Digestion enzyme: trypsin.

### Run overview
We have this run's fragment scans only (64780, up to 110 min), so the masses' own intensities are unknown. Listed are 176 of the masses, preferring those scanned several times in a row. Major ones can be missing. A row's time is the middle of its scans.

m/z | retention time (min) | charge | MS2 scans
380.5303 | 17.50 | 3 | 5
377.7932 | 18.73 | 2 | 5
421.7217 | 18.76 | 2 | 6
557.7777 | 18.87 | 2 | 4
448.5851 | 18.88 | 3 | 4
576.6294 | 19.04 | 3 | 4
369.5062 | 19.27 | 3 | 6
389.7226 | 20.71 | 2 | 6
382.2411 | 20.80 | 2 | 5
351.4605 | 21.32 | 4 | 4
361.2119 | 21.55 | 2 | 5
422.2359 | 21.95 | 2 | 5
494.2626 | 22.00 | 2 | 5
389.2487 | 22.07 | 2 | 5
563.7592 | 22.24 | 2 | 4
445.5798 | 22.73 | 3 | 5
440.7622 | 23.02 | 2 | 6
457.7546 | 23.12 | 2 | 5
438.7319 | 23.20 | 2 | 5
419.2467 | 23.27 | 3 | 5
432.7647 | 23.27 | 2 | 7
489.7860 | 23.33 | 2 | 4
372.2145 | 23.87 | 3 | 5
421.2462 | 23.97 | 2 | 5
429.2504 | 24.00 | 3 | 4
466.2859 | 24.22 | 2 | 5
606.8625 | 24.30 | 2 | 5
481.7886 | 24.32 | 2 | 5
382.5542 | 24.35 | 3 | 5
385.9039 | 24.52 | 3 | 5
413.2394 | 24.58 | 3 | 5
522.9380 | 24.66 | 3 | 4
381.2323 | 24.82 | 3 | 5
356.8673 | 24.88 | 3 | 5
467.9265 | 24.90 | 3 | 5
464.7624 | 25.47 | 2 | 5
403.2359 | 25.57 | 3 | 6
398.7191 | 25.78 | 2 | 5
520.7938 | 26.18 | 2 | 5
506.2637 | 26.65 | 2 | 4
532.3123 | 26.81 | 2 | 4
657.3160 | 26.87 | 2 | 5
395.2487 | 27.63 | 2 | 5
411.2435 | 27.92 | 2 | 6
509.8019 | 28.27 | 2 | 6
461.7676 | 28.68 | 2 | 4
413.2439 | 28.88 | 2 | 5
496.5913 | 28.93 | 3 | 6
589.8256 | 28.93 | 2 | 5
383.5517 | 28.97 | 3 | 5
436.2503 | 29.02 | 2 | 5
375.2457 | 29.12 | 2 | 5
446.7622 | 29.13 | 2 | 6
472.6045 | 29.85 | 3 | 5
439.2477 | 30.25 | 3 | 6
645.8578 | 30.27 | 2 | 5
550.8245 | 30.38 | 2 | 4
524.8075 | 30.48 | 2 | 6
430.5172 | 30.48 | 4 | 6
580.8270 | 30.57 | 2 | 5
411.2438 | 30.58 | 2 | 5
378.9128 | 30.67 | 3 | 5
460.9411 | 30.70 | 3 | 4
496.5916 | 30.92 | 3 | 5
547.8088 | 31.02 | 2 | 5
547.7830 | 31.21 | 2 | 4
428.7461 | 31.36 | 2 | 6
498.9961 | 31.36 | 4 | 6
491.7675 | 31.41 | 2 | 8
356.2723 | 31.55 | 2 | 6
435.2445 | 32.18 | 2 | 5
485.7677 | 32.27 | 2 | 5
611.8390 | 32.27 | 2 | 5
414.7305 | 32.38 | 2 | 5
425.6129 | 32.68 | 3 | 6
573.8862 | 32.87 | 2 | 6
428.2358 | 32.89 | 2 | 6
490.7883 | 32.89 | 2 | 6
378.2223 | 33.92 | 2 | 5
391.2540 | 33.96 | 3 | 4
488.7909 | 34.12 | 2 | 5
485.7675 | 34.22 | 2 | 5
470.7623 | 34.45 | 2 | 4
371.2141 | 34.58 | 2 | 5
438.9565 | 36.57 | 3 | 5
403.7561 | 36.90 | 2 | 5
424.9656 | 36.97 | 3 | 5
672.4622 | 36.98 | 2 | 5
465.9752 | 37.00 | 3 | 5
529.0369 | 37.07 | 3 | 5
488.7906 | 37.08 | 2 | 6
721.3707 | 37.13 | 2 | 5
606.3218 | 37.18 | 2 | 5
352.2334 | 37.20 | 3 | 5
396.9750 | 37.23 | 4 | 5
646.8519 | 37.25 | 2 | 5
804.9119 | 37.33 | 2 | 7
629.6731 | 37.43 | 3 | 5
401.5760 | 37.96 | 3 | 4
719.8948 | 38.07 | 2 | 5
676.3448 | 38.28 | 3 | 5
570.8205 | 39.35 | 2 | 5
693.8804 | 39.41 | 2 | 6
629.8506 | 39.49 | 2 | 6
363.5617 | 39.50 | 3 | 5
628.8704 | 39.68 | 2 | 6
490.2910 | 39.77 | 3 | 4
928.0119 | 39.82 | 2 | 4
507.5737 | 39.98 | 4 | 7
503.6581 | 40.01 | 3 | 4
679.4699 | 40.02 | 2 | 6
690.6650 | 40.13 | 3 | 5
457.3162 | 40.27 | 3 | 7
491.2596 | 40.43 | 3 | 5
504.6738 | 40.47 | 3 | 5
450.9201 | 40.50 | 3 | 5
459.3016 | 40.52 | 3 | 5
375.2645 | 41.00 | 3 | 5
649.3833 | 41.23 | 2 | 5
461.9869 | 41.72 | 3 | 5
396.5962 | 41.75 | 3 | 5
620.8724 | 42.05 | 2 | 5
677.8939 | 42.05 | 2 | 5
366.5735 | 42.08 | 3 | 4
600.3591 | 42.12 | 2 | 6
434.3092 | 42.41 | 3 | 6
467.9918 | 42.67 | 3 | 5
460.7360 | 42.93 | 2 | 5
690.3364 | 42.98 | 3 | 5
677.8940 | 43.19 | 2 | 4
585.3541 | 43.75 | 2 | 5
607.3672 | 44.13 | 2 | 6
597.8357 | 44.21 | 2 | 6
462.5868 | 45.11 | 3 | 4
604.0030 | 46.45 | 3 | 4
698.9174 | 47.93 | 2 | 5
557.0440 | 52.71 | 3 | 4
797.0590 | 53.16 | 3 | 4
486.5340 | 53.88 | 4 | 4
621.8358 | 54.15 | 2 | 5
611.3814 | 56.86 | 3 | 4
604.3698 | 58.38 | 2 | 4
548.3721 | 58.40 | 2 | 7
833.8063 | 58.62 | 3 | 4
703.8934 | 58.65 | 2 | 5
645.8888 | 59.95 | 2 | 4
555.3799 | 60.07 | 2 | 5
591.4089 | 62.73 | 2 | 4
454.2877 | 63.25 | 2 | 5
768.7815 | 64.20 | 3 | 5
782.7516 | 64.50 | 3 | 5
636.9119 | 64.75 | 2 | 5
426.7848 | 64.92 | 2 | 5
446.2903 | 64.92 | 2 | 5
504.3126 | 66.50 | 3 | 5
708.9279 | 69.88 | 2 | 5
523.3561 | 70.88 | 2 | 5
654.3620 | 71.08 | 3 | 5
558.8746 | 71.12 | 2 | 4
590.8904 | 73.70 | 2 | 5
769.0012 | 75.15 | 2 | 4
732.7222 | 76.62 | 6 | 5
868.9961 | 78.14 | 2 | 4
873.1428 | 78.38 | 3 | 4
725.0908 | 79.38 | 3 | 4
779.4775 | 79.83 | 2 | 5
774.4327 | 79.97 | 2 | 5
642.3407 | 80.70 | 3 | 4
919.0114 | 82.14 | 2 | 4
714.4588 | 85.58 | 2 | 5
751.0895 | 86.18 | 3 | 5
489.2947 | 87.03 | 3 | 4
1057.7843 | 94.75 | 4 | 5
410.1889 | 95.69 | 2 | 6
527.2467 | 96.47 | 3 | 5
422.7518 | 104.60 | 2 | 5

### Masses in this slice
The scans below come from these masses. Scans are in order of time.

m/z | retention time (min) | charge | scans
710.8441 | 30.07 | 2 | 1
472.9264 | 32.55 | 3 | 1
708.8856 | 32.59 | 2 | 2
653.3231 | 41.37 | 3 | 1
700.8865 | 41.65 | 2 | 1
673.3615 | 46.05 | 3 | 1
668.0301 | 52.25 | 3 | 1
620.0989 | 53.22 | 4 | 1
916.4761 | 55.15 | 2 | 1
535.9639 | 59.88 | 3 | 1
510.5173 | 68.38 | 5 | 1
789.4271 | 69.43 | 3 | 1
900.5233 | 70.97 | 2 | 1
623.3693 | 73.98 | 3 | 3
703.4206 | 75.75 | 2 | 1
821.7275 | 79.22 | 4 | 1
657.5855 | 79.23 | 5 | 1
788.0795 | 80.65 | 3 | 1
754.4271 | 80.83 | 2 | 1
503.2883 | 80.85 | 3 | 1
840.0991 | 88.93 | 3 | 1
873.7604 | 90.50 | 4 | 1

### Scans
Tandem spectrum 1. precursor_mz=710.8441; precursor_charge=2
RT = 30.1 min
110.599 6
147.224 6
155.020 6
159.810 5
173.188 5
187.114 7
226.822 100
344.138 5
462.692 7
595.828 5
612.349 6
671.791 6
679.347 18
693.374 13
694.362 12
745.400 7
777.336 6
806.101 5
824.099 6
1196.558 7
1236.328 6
Fragment ions: nothing assigned
Top candidate: no confident match

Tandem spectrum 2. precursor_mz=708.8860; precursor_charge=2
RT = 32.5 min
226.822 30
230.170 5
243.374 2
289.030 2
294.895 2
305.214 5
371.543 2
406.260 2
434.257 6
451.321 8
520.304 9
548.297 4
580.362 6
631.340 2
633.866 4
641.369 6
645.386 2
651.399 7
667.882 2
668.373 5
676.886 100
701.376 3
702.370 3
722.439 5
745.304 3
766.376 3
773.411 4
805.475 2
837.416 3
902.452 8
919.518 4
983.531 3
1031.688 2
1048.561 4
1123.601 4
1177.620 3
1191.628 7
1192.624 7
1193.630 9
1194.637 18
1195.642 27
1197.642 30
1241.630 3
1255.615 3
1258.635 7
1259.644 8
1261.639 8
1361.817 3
Fragment ions:
y(1)	451.321
y(2)	580.362
y(3)	651.399
y(4)	722.439
y(6)	983.531
b(1)	434.257
b(2)	548.297
b(4)	766.376
b(5)	837.416
y(5)-CH4SO	805.475
y(6)-CH4SO	919.518
b(3)-CH4SO	631.340
b(4)-CH4SO	702.370
b(5)-CH4SO	773.411
b(6)-CH4SO	902.452
a(1)	406.260
a(2)	520.304
p-CH4SO 2+	676.886
intact tag	305.214
Top candidate: (+304.21)-ENM(+15.99)AAEK(+304.21), probable

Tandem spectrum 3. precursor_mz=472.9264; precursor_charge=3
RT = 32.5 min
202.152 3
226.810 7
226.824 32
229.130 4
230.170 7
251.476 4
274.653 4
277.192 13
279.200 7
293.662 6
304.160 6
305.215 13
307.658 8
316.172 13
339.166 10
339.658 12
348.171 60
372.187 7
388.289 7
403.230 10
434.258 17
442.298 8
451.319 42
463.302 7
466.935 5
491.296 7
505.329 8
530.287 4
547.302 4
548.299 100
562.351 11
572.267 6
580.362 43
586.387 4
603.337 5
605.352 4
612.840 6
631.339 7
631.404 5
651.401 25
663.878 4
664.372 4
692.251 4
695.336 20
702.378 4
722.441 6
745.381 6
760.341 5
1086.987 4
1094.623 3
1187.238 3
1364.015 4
The same neutral mass as scan 2, at another charge and at about the same time. Recurring here: that scan's b(1), b(2), y(1), y(2), y(3) and y(4).
Fragment ions:
y(1)	451.319
y(2)	580.362
y(3)	651.401
y(4)	722.441
b(1)	434.258
b(2)	548.299
b(3)	695.336
y(2)-H2O	562.351
b(2)-H2O	530.287
b(3)-CH4SO	631.339
b(4)-CH4SO	702.378
intact tag	305.215
Top candidate: (+304.21)-ENM(+15.99)AAEK(+304.21), confident

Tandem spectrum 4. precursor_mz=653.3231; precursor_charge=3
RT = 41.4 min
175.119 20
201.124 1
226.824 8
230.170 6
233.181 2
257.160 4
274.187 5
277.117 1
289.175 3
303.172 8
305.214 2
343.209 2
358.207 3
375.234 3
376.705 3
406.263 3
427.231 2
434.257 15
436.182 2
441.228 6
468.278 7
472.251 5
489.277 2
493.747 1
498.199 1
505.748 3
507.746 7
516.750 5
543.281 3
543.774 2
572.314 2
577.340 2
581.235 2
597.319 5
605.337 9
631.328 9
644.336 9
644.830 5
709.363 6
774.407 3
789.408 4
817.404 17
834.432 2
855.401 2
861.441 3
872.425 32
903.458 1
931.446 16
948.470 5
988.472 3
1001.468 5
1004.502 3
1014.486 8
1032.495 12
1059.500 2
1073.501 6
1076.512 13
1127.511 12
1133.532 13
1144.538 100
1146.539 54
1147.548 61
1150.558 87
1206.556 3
Fragment ions:
y(1)	175.119
y(3)	343.209
y(5)	572.314
y(7)	774.407
y(8)	861.441
y(9)	948.470
y(11)	1206.556
b(1)	468.278
b(2)	605.337
b(2) 2+	303.172
b(3) 2+	376.705
b(4) 2+	441.228
b(5) 2+	505.748
y(9)-NH3	931.446
y(10)-H2O	1059.500
a(2)	577.340
intact tag	305.214
Top candidate: (+304.21)-YHFEQ(+0.98)SSTTTQPAR, probable

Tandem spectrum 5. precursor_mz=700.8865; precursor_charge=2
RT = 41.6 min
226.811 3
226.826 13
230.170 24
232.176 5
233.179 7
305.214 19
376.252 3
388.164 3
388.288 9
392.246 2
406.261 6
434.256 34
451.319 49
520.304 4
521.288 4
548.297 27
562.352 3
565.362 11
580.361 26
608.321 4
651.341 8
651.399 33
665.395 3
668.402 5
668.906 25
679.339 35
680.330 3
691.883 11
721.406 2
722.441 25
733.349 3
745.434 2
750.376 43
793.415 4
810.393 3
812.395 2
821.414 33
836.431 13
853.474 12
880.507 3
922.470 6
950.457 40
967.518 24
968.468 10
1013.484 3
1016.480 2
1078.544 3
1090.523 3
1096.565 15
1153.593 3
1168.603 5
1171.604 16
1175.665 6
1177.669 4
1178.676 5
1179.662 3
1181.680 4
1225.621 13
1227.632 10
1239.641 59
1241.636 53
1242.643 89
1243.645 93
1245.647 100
Against scan 3, the neutral mass is about 16.00 Da lighter. Shared peaks include that scan's b(1), b(2), y(1), y(2), y(3) and y(4). Shifted by that mass: that scan's b(3) to 679.339.
Fragment ions:
y(1)	451.319
y(2)	580.361
y(3)	651.399
y(4)	722.441
y(5)	853.474
y(6)	967.518
b(1)	434.256
b(2)	548.297
b(3)	679.339
b(4)	750.376
b(5)	821.414
b(6)	950.457
y(2)-H2O	562.352
b(4)-NH3	733.349
a(1)	406.261
a(2)	520.304
a(3)	651.341
a(5)	793.415
p-H2O 2+	691.883
internal-NMAA	388.164
intact tag	305.214
Top candidate: (+304.21)-ENMAAEK(+304.21), confident

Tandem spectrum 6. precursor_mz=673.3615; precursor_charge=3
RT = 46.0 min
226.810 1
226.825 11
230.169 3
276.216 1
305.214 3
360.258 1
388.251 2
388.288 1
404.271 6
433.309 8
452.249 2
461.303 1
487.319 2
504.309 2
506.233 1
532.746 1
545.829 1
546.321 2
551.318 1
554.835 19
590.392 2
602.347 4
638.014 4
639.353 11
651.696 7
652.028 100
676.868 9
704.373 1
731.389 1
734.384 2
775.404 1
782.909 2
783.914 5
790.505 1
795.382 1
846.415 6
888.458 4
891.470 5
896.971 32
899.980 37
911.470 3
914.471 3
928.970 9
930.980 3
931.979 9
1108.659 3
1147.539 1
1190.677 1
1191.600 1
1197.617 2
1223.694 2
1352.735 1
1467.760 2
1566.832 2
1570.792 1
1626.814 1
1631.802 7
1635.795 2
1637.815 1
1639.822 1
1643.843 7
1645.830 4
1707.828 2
Fragment ions:
y(4) 2+	404.271
y(6) 2+	504.309
y(7)	1108.659
y(7) 2+	554.835
y(8)	1223.694
y(9)	1352.735
y(9) 2+	676.868
y(10)	1467.760
y(10) 2+	734.384
y(11)	1566.832
y(11) 2+	783.914
b(1)	452.249
b(2)	551.318
b(4)	795.382
y(2)-NH3	590.392
y(4)-NH3	790.505
y(7)-H2O 2+	545.829
y(7)-NH3 2+	546.321
y(11)-NH3 2+	775.404
b(2)-CH4SO	487.319
b(3)-CH4SO	602.347
b(4)-CH4SO	731.389
b(5)-CH4SO	846.415
b(8)-CH4SO	1147.539
p-CH4SO 3+	652.028
intact tag	305.214
Top candidate: (+304.21)-M(+15.99)VDEDTAESIK(+304.21)R, confident

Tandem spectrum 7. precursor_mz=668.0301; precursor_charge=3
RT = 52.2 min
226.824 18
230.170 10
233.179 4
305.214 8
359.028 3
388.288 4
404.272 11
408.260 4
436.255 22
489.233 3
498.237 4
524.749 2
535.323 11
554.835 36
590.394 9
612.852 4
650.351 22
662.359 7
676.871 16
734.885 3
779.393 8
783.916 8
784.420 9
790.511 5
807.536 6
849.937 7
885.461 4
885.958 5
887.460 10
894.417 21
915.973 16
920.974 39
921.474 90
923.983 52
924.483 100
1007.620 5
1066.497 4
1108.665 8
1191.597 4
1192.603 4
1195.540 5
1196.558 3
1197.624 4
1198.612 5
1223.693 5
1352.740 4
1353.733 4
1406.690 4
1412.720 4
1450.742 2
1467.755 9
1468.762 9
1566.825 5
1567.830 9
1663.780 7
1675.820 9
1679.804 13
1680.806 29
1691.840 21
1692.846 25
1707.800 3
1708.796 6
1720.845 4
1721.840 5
Compared with scan 6, the neutral mass is about 15.99 Da lighter. Shared peaks include scan 6's y(7), y(7) 2+, y(8), y(9), y(9) 2+, y(10), y(11) and y(11) 2+. Moved by the same mass: scan 6's b(1) to 436.255, b(2) to 535.323, b(4) to 779.393.
Fragment ions:
y(4)	807.536
y(4) 2+	404.272
y(6)	1007.620
y(7)	1108.665
y(7) 2+	554.835
y(8)	1223.693
y(9)	1352.740
y(9) 2+	676.871
y(10)	1467.755
y(11)	1566.825
y(11) 2+	783.916
b(1)	436.255
b(2)	535.323
b(3)	650.351
b(4)	779.393
b(5)	894.417
b(7)	1066.497
b(8)	1195.540
y(2)-NH3	590.394
y(4)-NH3	790.511
y(10)-NH3	1450.742
a(1)	408.260
p-NH3 3+	662.359
intact tag	305.214
y(11) 2+ 13C	784.420
y(9) 13C	1353.733
y(10) 13C	1468.762
y(11) 13C	1567.830
Top candidate: (+304.21)-MVDEDTAESIK(+304.21)R, confident

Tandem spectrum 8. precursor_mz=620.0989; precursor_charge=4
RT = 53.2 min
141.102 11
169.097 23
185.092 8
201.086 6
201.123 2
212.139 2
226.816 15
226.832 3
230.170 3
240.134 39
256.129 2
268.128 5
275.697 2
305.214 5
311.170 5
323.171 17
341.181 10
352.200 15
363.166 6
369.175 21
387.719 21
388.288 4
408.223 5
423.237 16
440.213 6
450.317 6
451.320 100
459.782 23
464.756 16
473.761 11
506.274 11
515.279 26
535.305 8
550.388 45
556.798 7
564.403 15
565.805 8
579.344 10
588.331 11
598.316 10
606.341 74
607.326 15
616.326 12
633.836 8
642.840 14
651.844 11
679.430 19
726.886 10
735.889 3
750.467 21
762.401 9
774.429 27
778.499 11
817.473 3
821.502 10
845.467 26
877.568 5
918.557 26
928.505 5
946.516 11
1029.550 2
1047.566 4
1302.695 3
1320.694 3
Fragment ions:
y(1)	451.320
y(2)	550.388
y(2) 2+	275.697
y(3)	679.430
y(4)	750.467
y(5)	821.502
y(6)	918.557
y(6) 2+	459.782
y(9) 2+	579.344
b(2)	535.305
b(3)	606.341
b(5)	774.429
b(6)	845.467
b(7)	946.516
b(8)	1047.566
b(11)	1320.694
b(3)-H2O	588.331
b(7)-H2O	928.505
b(8)-H2O	1029.550
b(11)-H2O	1302.695
a(6)	817.473
internal-AP-CO	141.102
internal-AP	169.097
internal-AE	201.086
internal-APA	240.134
internal-APAA	311.170
internal-TAPA	341.181
internal-PAAE	369.175
internal-PAAPA	408.223
intact tag	305.214
Top candidate: (+304.21)-ETAPAATTTTAPAAPAAEVK(+304.21), confident

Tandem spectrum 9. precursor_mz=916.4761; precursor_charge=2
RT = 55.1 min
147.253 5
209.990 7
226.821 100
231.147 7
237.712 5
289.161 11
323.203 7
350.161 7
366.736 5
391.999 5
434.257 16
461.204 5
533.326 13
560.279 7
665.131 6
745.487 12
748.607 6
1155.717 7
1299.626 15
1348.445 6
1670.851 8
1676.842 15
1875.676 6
Fragment ions:
y(2)	289.161
y(4)	461.204
y(12)	1299.626
b(1)	434.257
b(2)	533.326
Top candidate: (+304.21)-EVPGVQLTNEGDNR, probable

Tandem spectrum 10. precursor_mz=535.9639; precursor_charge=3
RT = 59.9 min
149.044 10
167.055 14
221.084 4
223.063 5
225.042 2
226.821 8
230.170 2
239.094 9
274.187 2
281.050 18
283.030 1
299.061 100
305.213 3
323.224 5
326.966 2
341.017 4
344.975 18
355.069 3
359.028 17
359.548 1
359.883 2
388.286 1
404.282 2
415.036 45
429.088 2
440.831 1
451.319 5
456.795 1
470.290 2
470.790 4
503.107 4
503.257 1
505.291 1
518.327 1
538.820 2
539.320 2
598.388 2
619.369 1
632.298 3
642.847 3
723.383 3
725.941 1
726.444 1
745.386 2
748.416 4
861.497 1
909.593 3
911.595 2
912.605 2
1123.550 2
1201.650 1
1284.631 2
Fragment ions:
y(2)	274.187
y(4)	503.257
y(5)	632.298
y(6)	745.386
b(1)	404.282
b(3)	518.327
b(4)	619.369
b(5)	748.416
b(6)	861.497
intact tag	305.213
Top candidate: (+304.21)-VGGTELIENDVR, probable

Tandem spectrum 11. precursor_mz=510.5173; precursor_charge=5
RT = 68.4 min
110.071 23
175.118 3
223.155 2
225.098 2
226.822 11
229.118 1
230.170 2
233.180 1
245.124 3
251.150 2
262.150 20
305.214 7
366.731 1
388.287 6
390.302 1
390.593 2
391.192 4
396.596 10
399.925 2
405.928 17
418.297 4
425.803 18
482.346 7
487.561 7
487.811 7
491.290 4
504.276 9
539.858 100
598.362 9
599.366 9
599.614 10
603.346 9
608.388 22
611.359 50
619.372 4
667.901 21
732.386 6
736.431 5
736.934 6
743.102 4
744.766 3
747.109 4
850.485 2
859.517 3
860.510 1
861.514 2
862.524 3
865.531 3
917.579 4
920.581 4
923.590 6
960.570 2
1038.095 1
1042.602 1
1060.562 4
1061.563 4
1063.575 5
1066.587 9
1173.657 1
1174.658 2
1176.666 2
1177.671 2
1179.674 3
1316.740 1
Fragment ions: nothing assigned
Top candidate: none found

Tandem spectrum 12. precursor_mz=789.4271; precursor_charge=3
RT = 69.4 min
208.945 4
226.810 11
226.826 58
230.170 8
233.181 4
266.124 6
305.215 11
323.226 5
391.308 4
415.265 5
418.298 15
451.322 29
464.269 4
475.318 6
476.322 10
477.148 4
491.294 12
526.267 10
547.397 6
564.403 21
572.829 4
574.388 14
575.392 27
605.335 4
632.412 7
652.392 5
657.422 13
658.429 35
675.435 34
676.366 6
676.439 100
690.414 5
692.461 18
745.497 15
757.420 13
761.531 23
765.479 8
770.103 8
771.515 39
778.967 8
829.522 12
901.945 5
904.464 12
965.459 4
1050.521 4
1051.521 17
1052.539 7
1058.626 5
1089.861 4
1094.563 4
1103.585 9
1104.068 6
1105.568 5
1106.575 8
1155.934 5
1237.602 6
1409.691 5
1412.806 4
Fragment ions:
y(1)	451.322
y(2)	564.403
y(3)	692.461
y(4)	829.522
y(4) 2+	415.265
y(6)	1058.626
b(1)	491.294
b(2)	605.335
b(5)	904.464
b(6)	1051.521
b(7)	1237.602
b(9)	1409.691
b(12) 2+	901.945
y(3)-NH3	675.435
intact tag	305.215
Top candidate: (+304.21)-WNQGNFWATQHQIK(+304.21), confident

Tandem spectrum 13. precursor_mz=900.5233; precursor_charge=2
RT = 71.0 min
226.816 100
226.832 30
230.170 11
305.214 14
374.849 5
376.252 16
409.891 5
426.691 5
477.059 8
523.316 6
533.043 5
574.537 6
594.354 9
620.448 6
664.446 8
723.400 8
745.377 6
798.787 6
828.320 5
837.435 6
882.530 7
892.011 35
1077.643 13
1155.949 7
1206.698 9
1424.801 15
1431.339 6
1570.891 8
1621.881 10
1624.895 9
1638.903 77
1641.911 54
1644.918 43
Fragment ions:
y(3)	664.446
y(6)	1077.643
y(7)	1206.698
y(9)	1424.801
b(1)	376.252
b(2)	523.316
b(3)	594.354
b(4)	723.400
b(5)	837.435
p-NH3 2+	892.011
intact tag	305.214
Top candidate: (+304.21)-AFAENWLGK(+304.21)R, confident

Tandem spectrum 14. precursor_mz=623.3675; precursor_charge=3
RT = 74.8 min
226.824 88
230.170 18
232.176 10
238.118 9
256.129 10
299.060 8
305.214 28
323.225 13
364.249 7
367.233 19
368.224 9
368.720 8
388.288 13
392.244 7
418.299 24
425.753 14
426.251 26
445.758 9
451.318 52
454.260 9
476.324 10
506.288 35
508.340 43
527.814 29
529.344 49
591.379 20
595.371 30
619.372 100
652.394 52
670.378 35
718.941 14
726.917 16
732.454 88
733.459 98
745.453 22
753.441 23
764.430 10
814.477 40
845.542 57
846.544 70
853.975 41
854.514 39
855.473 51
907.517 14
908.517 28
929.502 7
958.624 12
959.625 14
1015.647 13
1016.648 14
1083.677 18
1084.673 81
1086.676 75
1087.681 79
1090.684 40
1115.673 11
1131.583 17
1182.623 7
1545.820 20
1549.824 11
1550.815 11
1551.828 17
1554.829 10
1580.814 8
Fragment ions:
y(1)	451.318
y(2)	508.340
y(3)	595.371
y(4)	652.394
y(5)	753.441
y(6) 2+	445.758
b(1)	392.244
y(5)-H2O 2+	368.224
y(7)-H2O	929.502
a(1)	364.249
intact tag	305.214
Top candidate: (+304.21)-SFVALVGHTGSGK(+304.21), probable

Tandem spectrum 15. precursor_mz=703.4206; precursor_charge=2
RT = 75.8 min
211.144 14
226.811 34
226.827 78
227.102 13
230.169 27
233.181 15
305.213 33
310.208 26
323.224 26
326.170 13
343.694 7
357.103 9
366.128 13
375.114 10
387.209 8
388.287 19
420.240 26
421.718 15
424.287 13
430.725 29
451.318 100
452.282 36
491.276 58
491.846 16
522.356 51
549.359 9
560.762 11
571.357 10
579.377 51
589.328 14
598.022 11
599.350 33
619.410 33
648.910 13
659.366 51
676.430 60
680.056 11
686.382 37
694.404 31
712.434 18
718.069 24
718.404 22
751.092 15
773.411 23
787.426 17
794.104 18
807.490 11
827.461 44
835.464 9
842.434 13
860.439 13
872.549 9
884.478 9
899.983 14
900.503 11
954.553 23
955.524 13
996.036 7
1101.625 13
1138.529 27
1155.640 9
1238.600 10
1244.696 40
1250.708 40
Fragment ions:
y(1)	451.318
y(2)	522.356
y(3)	579.377
y(4)	694.404
y(5)	807.490
y(6)	954.553
b(1)	452.282
b(2)	599.350
b(3)	712.434
b(4)	827.461
b(5)	884.478
b(6)	955.524
a(1)	424.287
a(2)	571.357
intact tag	305.213
Top candidate: (+304.21)-FFIDGAK(+304.21), confident

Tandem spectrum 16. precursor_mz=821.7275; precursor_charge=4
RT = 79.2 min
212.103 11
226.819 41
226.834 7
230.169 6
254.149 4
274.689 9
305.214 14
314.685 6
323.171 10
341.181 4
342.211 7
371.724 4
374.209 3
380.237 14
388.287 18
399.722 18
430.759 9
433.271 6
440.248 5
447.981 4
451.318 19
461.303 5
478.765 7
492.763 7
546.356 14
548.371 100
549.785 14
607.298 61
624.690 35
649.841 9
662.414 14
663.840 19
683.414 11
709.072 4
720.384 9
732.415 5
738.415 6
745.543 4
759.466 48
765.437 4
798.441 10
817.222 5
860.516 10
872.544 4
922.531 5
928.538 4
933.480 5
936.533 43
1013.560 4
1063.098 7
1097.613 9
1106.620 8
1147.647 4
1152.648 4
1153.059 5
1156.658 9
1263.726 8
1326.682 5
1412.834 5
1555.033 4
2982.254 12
Fragment ions:
y(1)	451.318
y(2)	548.371
y(2) 2+	274.689
y(3)	662.414
y(4)	759.466
y(4) 2+	380.237
y(5)	860.516
y(5) 2+	430.759
y(11)	1412.834
b(1)	433.271
b(2)	546.356
b(3)	683.414
b(3) 2+	342.211
b(4)	798.441
b(4) 2+	399.722
b(5) 2+	492.763
b(6) 2+	549.785
b(7) 2+	607.298
b(8)	1326.682
b(8) 2+	663.840
b(9) 2+	720.384
b(10) 2+	936.533
b(10) 3+	624.690
b(12) 2+	1013.560
b(13) 2+	1063.098
b(13) 3+	709.072
b(14) 2+	1106.620
y(4)-NH3 2+	371.724
b(14)-H2O 2+	1097.613
b(15)-NH3 2+	1147.647
p-H2O 4+	817.222
internal-PN	212.103
internal-PGV	254.149
internal-PGVS	341.181
internal-PGVSV	440.248
intact tag	305.214
Top candidate: (+304.21)-QIHDWNDLIK(+304.21)PGVSVITPNPK(+304.21), confident

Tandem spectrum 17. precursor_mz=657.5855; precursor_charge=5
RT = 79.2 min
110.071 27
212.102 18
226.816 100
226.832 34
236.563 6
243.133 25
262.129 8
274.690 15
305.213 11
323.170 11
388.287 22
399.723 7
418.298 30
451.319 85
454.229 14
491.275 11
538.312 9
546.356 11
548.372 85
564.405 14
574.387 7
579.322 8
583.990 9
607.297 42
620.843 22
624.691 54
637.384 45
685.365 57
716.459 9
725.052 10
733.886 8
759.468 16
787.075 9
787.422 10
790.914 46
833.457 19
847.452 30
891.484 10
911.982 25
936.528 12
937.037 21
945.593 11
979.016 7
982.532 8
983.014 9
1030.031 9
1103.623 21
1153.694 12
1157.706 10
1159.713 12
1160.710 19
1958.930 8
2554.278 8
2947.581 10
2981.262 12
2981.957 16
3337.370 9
The same neutral mass as scan 16, at another charge and at about the same time. Shared peaks include that scan's b(4) 2+, b(7) 2+, b(10) 2+, b(10) 3+, y(1), y(2), y(2) 2+ and y(4).
Fragment ions:
y(1)	451.319
y(2)	548.372
y(2) 2+	274.690
y(4)	759.468
b(2)	546.356
b(4) 2+	399.723
b(7) 2+	607.297
b(10) 2+	936.528
b(10) 3+	624.691
immonium H	110.071
intact tag	305.213
b(10) 2+ 13C	937.037
Top candidate: (+304.21)-QIHDWNDLIK(+304.21)PGVSVITPNPK(+304.21), probable

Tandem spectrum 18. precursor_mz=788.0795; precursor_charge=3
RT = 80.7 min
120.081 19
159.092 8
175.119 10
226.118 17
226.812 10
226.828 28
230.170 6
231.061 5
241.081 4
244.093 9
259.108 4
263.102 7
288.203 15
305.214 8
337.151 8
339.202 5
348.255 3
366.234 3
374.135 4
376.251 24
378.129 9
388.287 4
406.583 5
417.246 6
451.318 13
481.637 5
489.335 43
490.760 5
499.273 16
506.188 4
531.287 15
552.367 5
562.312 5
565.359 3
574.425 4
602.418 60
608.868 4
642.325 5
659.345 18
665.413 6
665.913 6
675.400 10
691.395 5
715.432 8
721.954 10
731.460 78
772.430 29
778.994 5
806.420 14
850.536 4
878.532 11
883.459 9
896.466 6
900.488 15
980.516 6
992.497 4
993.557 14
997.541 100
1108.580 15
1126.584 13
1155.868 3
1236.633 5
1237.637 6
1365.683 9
Fragment ions:
y(1)	175.119
y(2)	288.203
y(3)	417.246
y(4)	531.287
y(5)	659.345
y(6)	772.430
y(7)	900.488
y(8)	997.541
y(8) 2+	499.273
y(9)	1126.584
b(1)	376.251
b(2)	489.335
b(3)	602.418
b(4)	731.460
b(5)	878.532
b(6)	993.557
b(7)	1108.580
b(8)	1236.633
b(9)	1365.683
y(5)-NH3	642.325
y(7)-NH3	883.459
y(8)-NH3	980.516
y(8)-NH3 2+	490.760
a(1)	348.255
a(3)	574.425
a(5)	850.536
internal-PQ	226.118
internal-DD	231.061
internal-DQ	244.093
internal-FD	263.102
internal-PQL	339.202
internal-FDD	378.129
internal-FDDQ	506.188
immonium F	120.081
intact tag	305.214
b(8) 13C	1237.637
Top candidate: (+304.21)-ALLEFDDQEPQLQNEIR, confident

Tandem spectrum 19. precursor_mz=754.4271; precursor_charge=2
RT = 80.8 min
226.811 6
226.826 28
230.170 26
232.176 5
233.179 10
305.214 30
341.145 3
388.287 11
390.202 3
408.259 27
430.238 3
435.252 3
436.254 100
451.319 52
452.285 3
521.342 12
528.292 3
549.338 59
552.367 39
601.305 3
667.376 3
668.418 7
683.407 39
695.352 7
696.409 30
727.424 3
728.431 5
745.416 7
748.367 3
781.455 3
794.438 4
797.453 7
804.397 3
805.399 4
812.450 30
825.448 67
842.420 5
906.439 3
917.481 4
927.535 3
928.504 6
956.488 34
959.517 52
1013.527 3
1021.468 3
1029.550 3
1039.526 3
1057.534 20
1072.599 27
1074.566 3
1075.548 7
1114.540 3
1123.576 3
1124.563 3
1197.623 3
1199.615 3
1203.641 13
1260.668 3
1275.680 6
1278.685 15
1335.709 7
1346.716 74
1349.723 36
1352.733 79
Fragment ions:
y(1)	451.319
y(2)	552.367
y(3)	683.407
y(4)	812.450
y(5)	959.517
y(6)	1072.599
b(1)	436.254
b(2)	549.338
b(3)	696.409
b(4)	825.448
b(5)	956.488
b(6)	1057.534
y(4)-H2O	794.438
y(6)-NH3 2+	528.292
b(6)-H2O	1039.526
a(1)	408.259
a(2)	521.342
a(4)	797.453
p-H2O 2+	745.416
internal-IFE	390.202
intact tag	305.214
Top candidate: (+304.21)-MIFEMTK(+304.21), confident

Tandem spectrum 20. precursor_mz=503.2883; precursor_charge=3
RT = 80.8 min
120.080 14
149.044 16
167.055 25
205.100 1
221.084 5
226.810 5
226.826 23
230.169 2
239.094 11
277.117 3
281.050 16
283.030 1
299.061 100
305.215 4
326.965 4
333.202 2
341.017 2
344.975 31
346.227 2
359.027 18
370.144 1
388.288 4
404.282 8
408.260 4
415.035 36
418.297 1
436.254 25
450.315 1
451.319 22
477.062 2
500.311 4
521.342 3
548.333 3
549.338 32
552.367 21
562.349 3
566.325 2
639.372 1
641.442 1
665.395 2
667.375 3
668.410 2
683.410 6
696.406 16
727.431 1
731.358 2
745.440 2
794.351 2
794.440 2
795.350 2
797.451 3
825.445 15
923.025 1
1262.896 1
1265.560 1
Same neutral mass as scan 19, in a different charge state and at about the same time. The peaks in common include that scan's b(1), b(2), b(3), b(4), y(1), y(2) and y(3).
Fragment ions:
y(1)	451.319
y(2)	552.367
y(3)	683.410
b(1)	436.254
b(2)	549.338
b(3)	696.406
b(4)	825.445
y(3)-H2O	665.395
y(3)-H2O 2+	333.202
y(4)-H2O	794.440
a(1)	408.260
a(2)	521.342
a(3)	668.410
a(4)	797.451
immonium F	120.080
intact tag	305.215
Top candidate: (+304.21)-MIFEMTK(+304.21), confident

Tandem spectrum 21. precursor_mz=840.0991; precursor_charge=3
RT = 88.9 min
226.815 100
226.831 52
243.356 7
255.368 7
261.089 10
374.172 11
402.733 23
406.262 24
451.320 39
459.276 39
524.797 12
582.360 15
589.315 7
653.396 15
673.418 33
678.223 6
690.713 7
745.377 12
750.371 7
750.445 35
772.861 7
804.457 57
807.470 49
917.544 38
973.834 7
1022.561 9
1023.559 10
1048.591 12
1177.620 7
Fragment ions:
y(1)	451.320
y(2)	582.360
y(3)	653.396
y(4)	750.445
y(5)	807.470
y(7)	1022.561
b(1)	406.262
b(4)	673.418
b(5)	804.457
b(6)	917.544
b(7)	1048.591
b(8)	1177.620
internal-ME	261.089
internal-LME	374.172
y(7) 13C	1023.559
Top candidate: (+304.21)-TPGLMLMEMGMSQGPAMK(+304.21), confident

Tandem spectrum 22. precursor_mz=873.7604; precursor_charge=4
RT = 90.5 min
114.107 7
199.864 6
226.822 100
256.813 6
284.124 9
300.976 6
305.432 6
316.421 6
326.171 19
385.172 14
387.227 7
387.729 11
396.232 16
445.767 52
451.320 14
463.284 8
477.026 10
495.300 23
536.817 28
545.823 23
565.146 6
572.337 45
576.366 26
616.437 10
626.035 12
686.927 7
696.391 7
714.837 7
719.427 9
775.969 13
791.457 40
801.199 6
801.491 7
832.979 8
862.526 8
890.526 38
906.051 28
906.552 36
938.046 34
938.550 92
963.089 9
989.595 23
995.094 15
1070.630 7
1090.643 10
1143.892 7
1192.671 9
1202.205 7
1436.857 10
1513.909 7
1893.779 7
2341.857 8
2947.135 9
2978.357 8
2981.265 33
Fragment ions:
y(1)	451.320
y(9) 2+	832.979
y(11) 2+	938.046
b(2)	463.284
b(3)	576.366
b(5)	791.457
b(6)	890.526
b(7)	989.595
b(8)	1090.643
y(11)-CH4SO 2+	906.051
a(6)	862.526
internal-PID	326.171
y(11)-CH4SO 2+ 13C	906.552
Top candidate: (+304.21)-SAISQVVTAETLLPIDLGM(+15.99)TTFK(+304.21)K(+304.21), probable

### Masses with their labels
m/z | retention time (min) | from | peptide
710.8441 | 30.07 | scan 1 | unknown
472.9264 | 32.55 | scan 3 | (+304.21)-ENM(+15.99)AAEK(+304.21)
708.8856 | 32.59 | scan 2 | (+304.21)-ENM(+15.99)AAEK(+304.21)
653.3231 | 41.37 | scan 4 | (+304.21)-YHFEQ(+0.98)SSTTTQPAR
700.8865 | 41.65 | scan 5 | (+304.21)-ENMAAEK(+304.21)
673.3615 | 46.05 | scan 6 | (+304.21)-M(+15.99)VDEDTAESIK(+304.21)R
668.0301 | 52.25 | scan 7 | (+304.21)-MVDEDTAESIK(+304.21)R
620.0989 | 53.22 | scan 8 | (+304.21)-ETAPAATTTTAPAAPAAEVK(+304.21)
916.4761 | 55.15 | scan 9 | (+304.21)-EVPGVQLTNEGDNR
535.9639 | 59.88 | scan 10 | (+304.21)-VGGTELIENDVR
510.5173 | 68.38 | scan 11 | unknown
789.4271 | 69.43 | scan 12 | (+304.21)-WNQGNFWATQHQIK(+304.21)
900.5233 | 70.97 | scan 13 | (+304.21)-AFAENWLGK(+304.21)R
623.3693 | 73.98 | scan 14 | (+304.21)-SFVALVGHTGSGK(+304.21)
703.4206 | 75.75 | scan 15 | (+304.21)-FFIDGAK(+304.21)
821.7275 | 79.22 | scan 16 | (+304.21)-QIHDWNDLIK(+304.21)PGVSVITPNPK(+304.21)
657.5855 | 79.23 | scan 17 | (+304.21)-QIHDWNDLIK(+304.21)PGVSVITPNPK(+304.21)
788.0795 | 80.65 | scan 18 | (+304.21)-ALLEFDDQEPQLQNEIR
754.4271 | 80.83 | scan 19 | (+304.21)-MIFEMTK(+304.21)
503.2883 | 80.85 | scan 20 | (+304.21)-MIFEMTK(+304.21)
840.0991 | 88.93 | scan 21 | (+304.21)-TPGLMLMEMGMSQGPAMK(+304.21)
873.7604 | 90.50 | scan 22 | (+304.21)-SAISQVVTAETLLPIDLGM(+15.99)TTFK(+304.21)K(+304.21)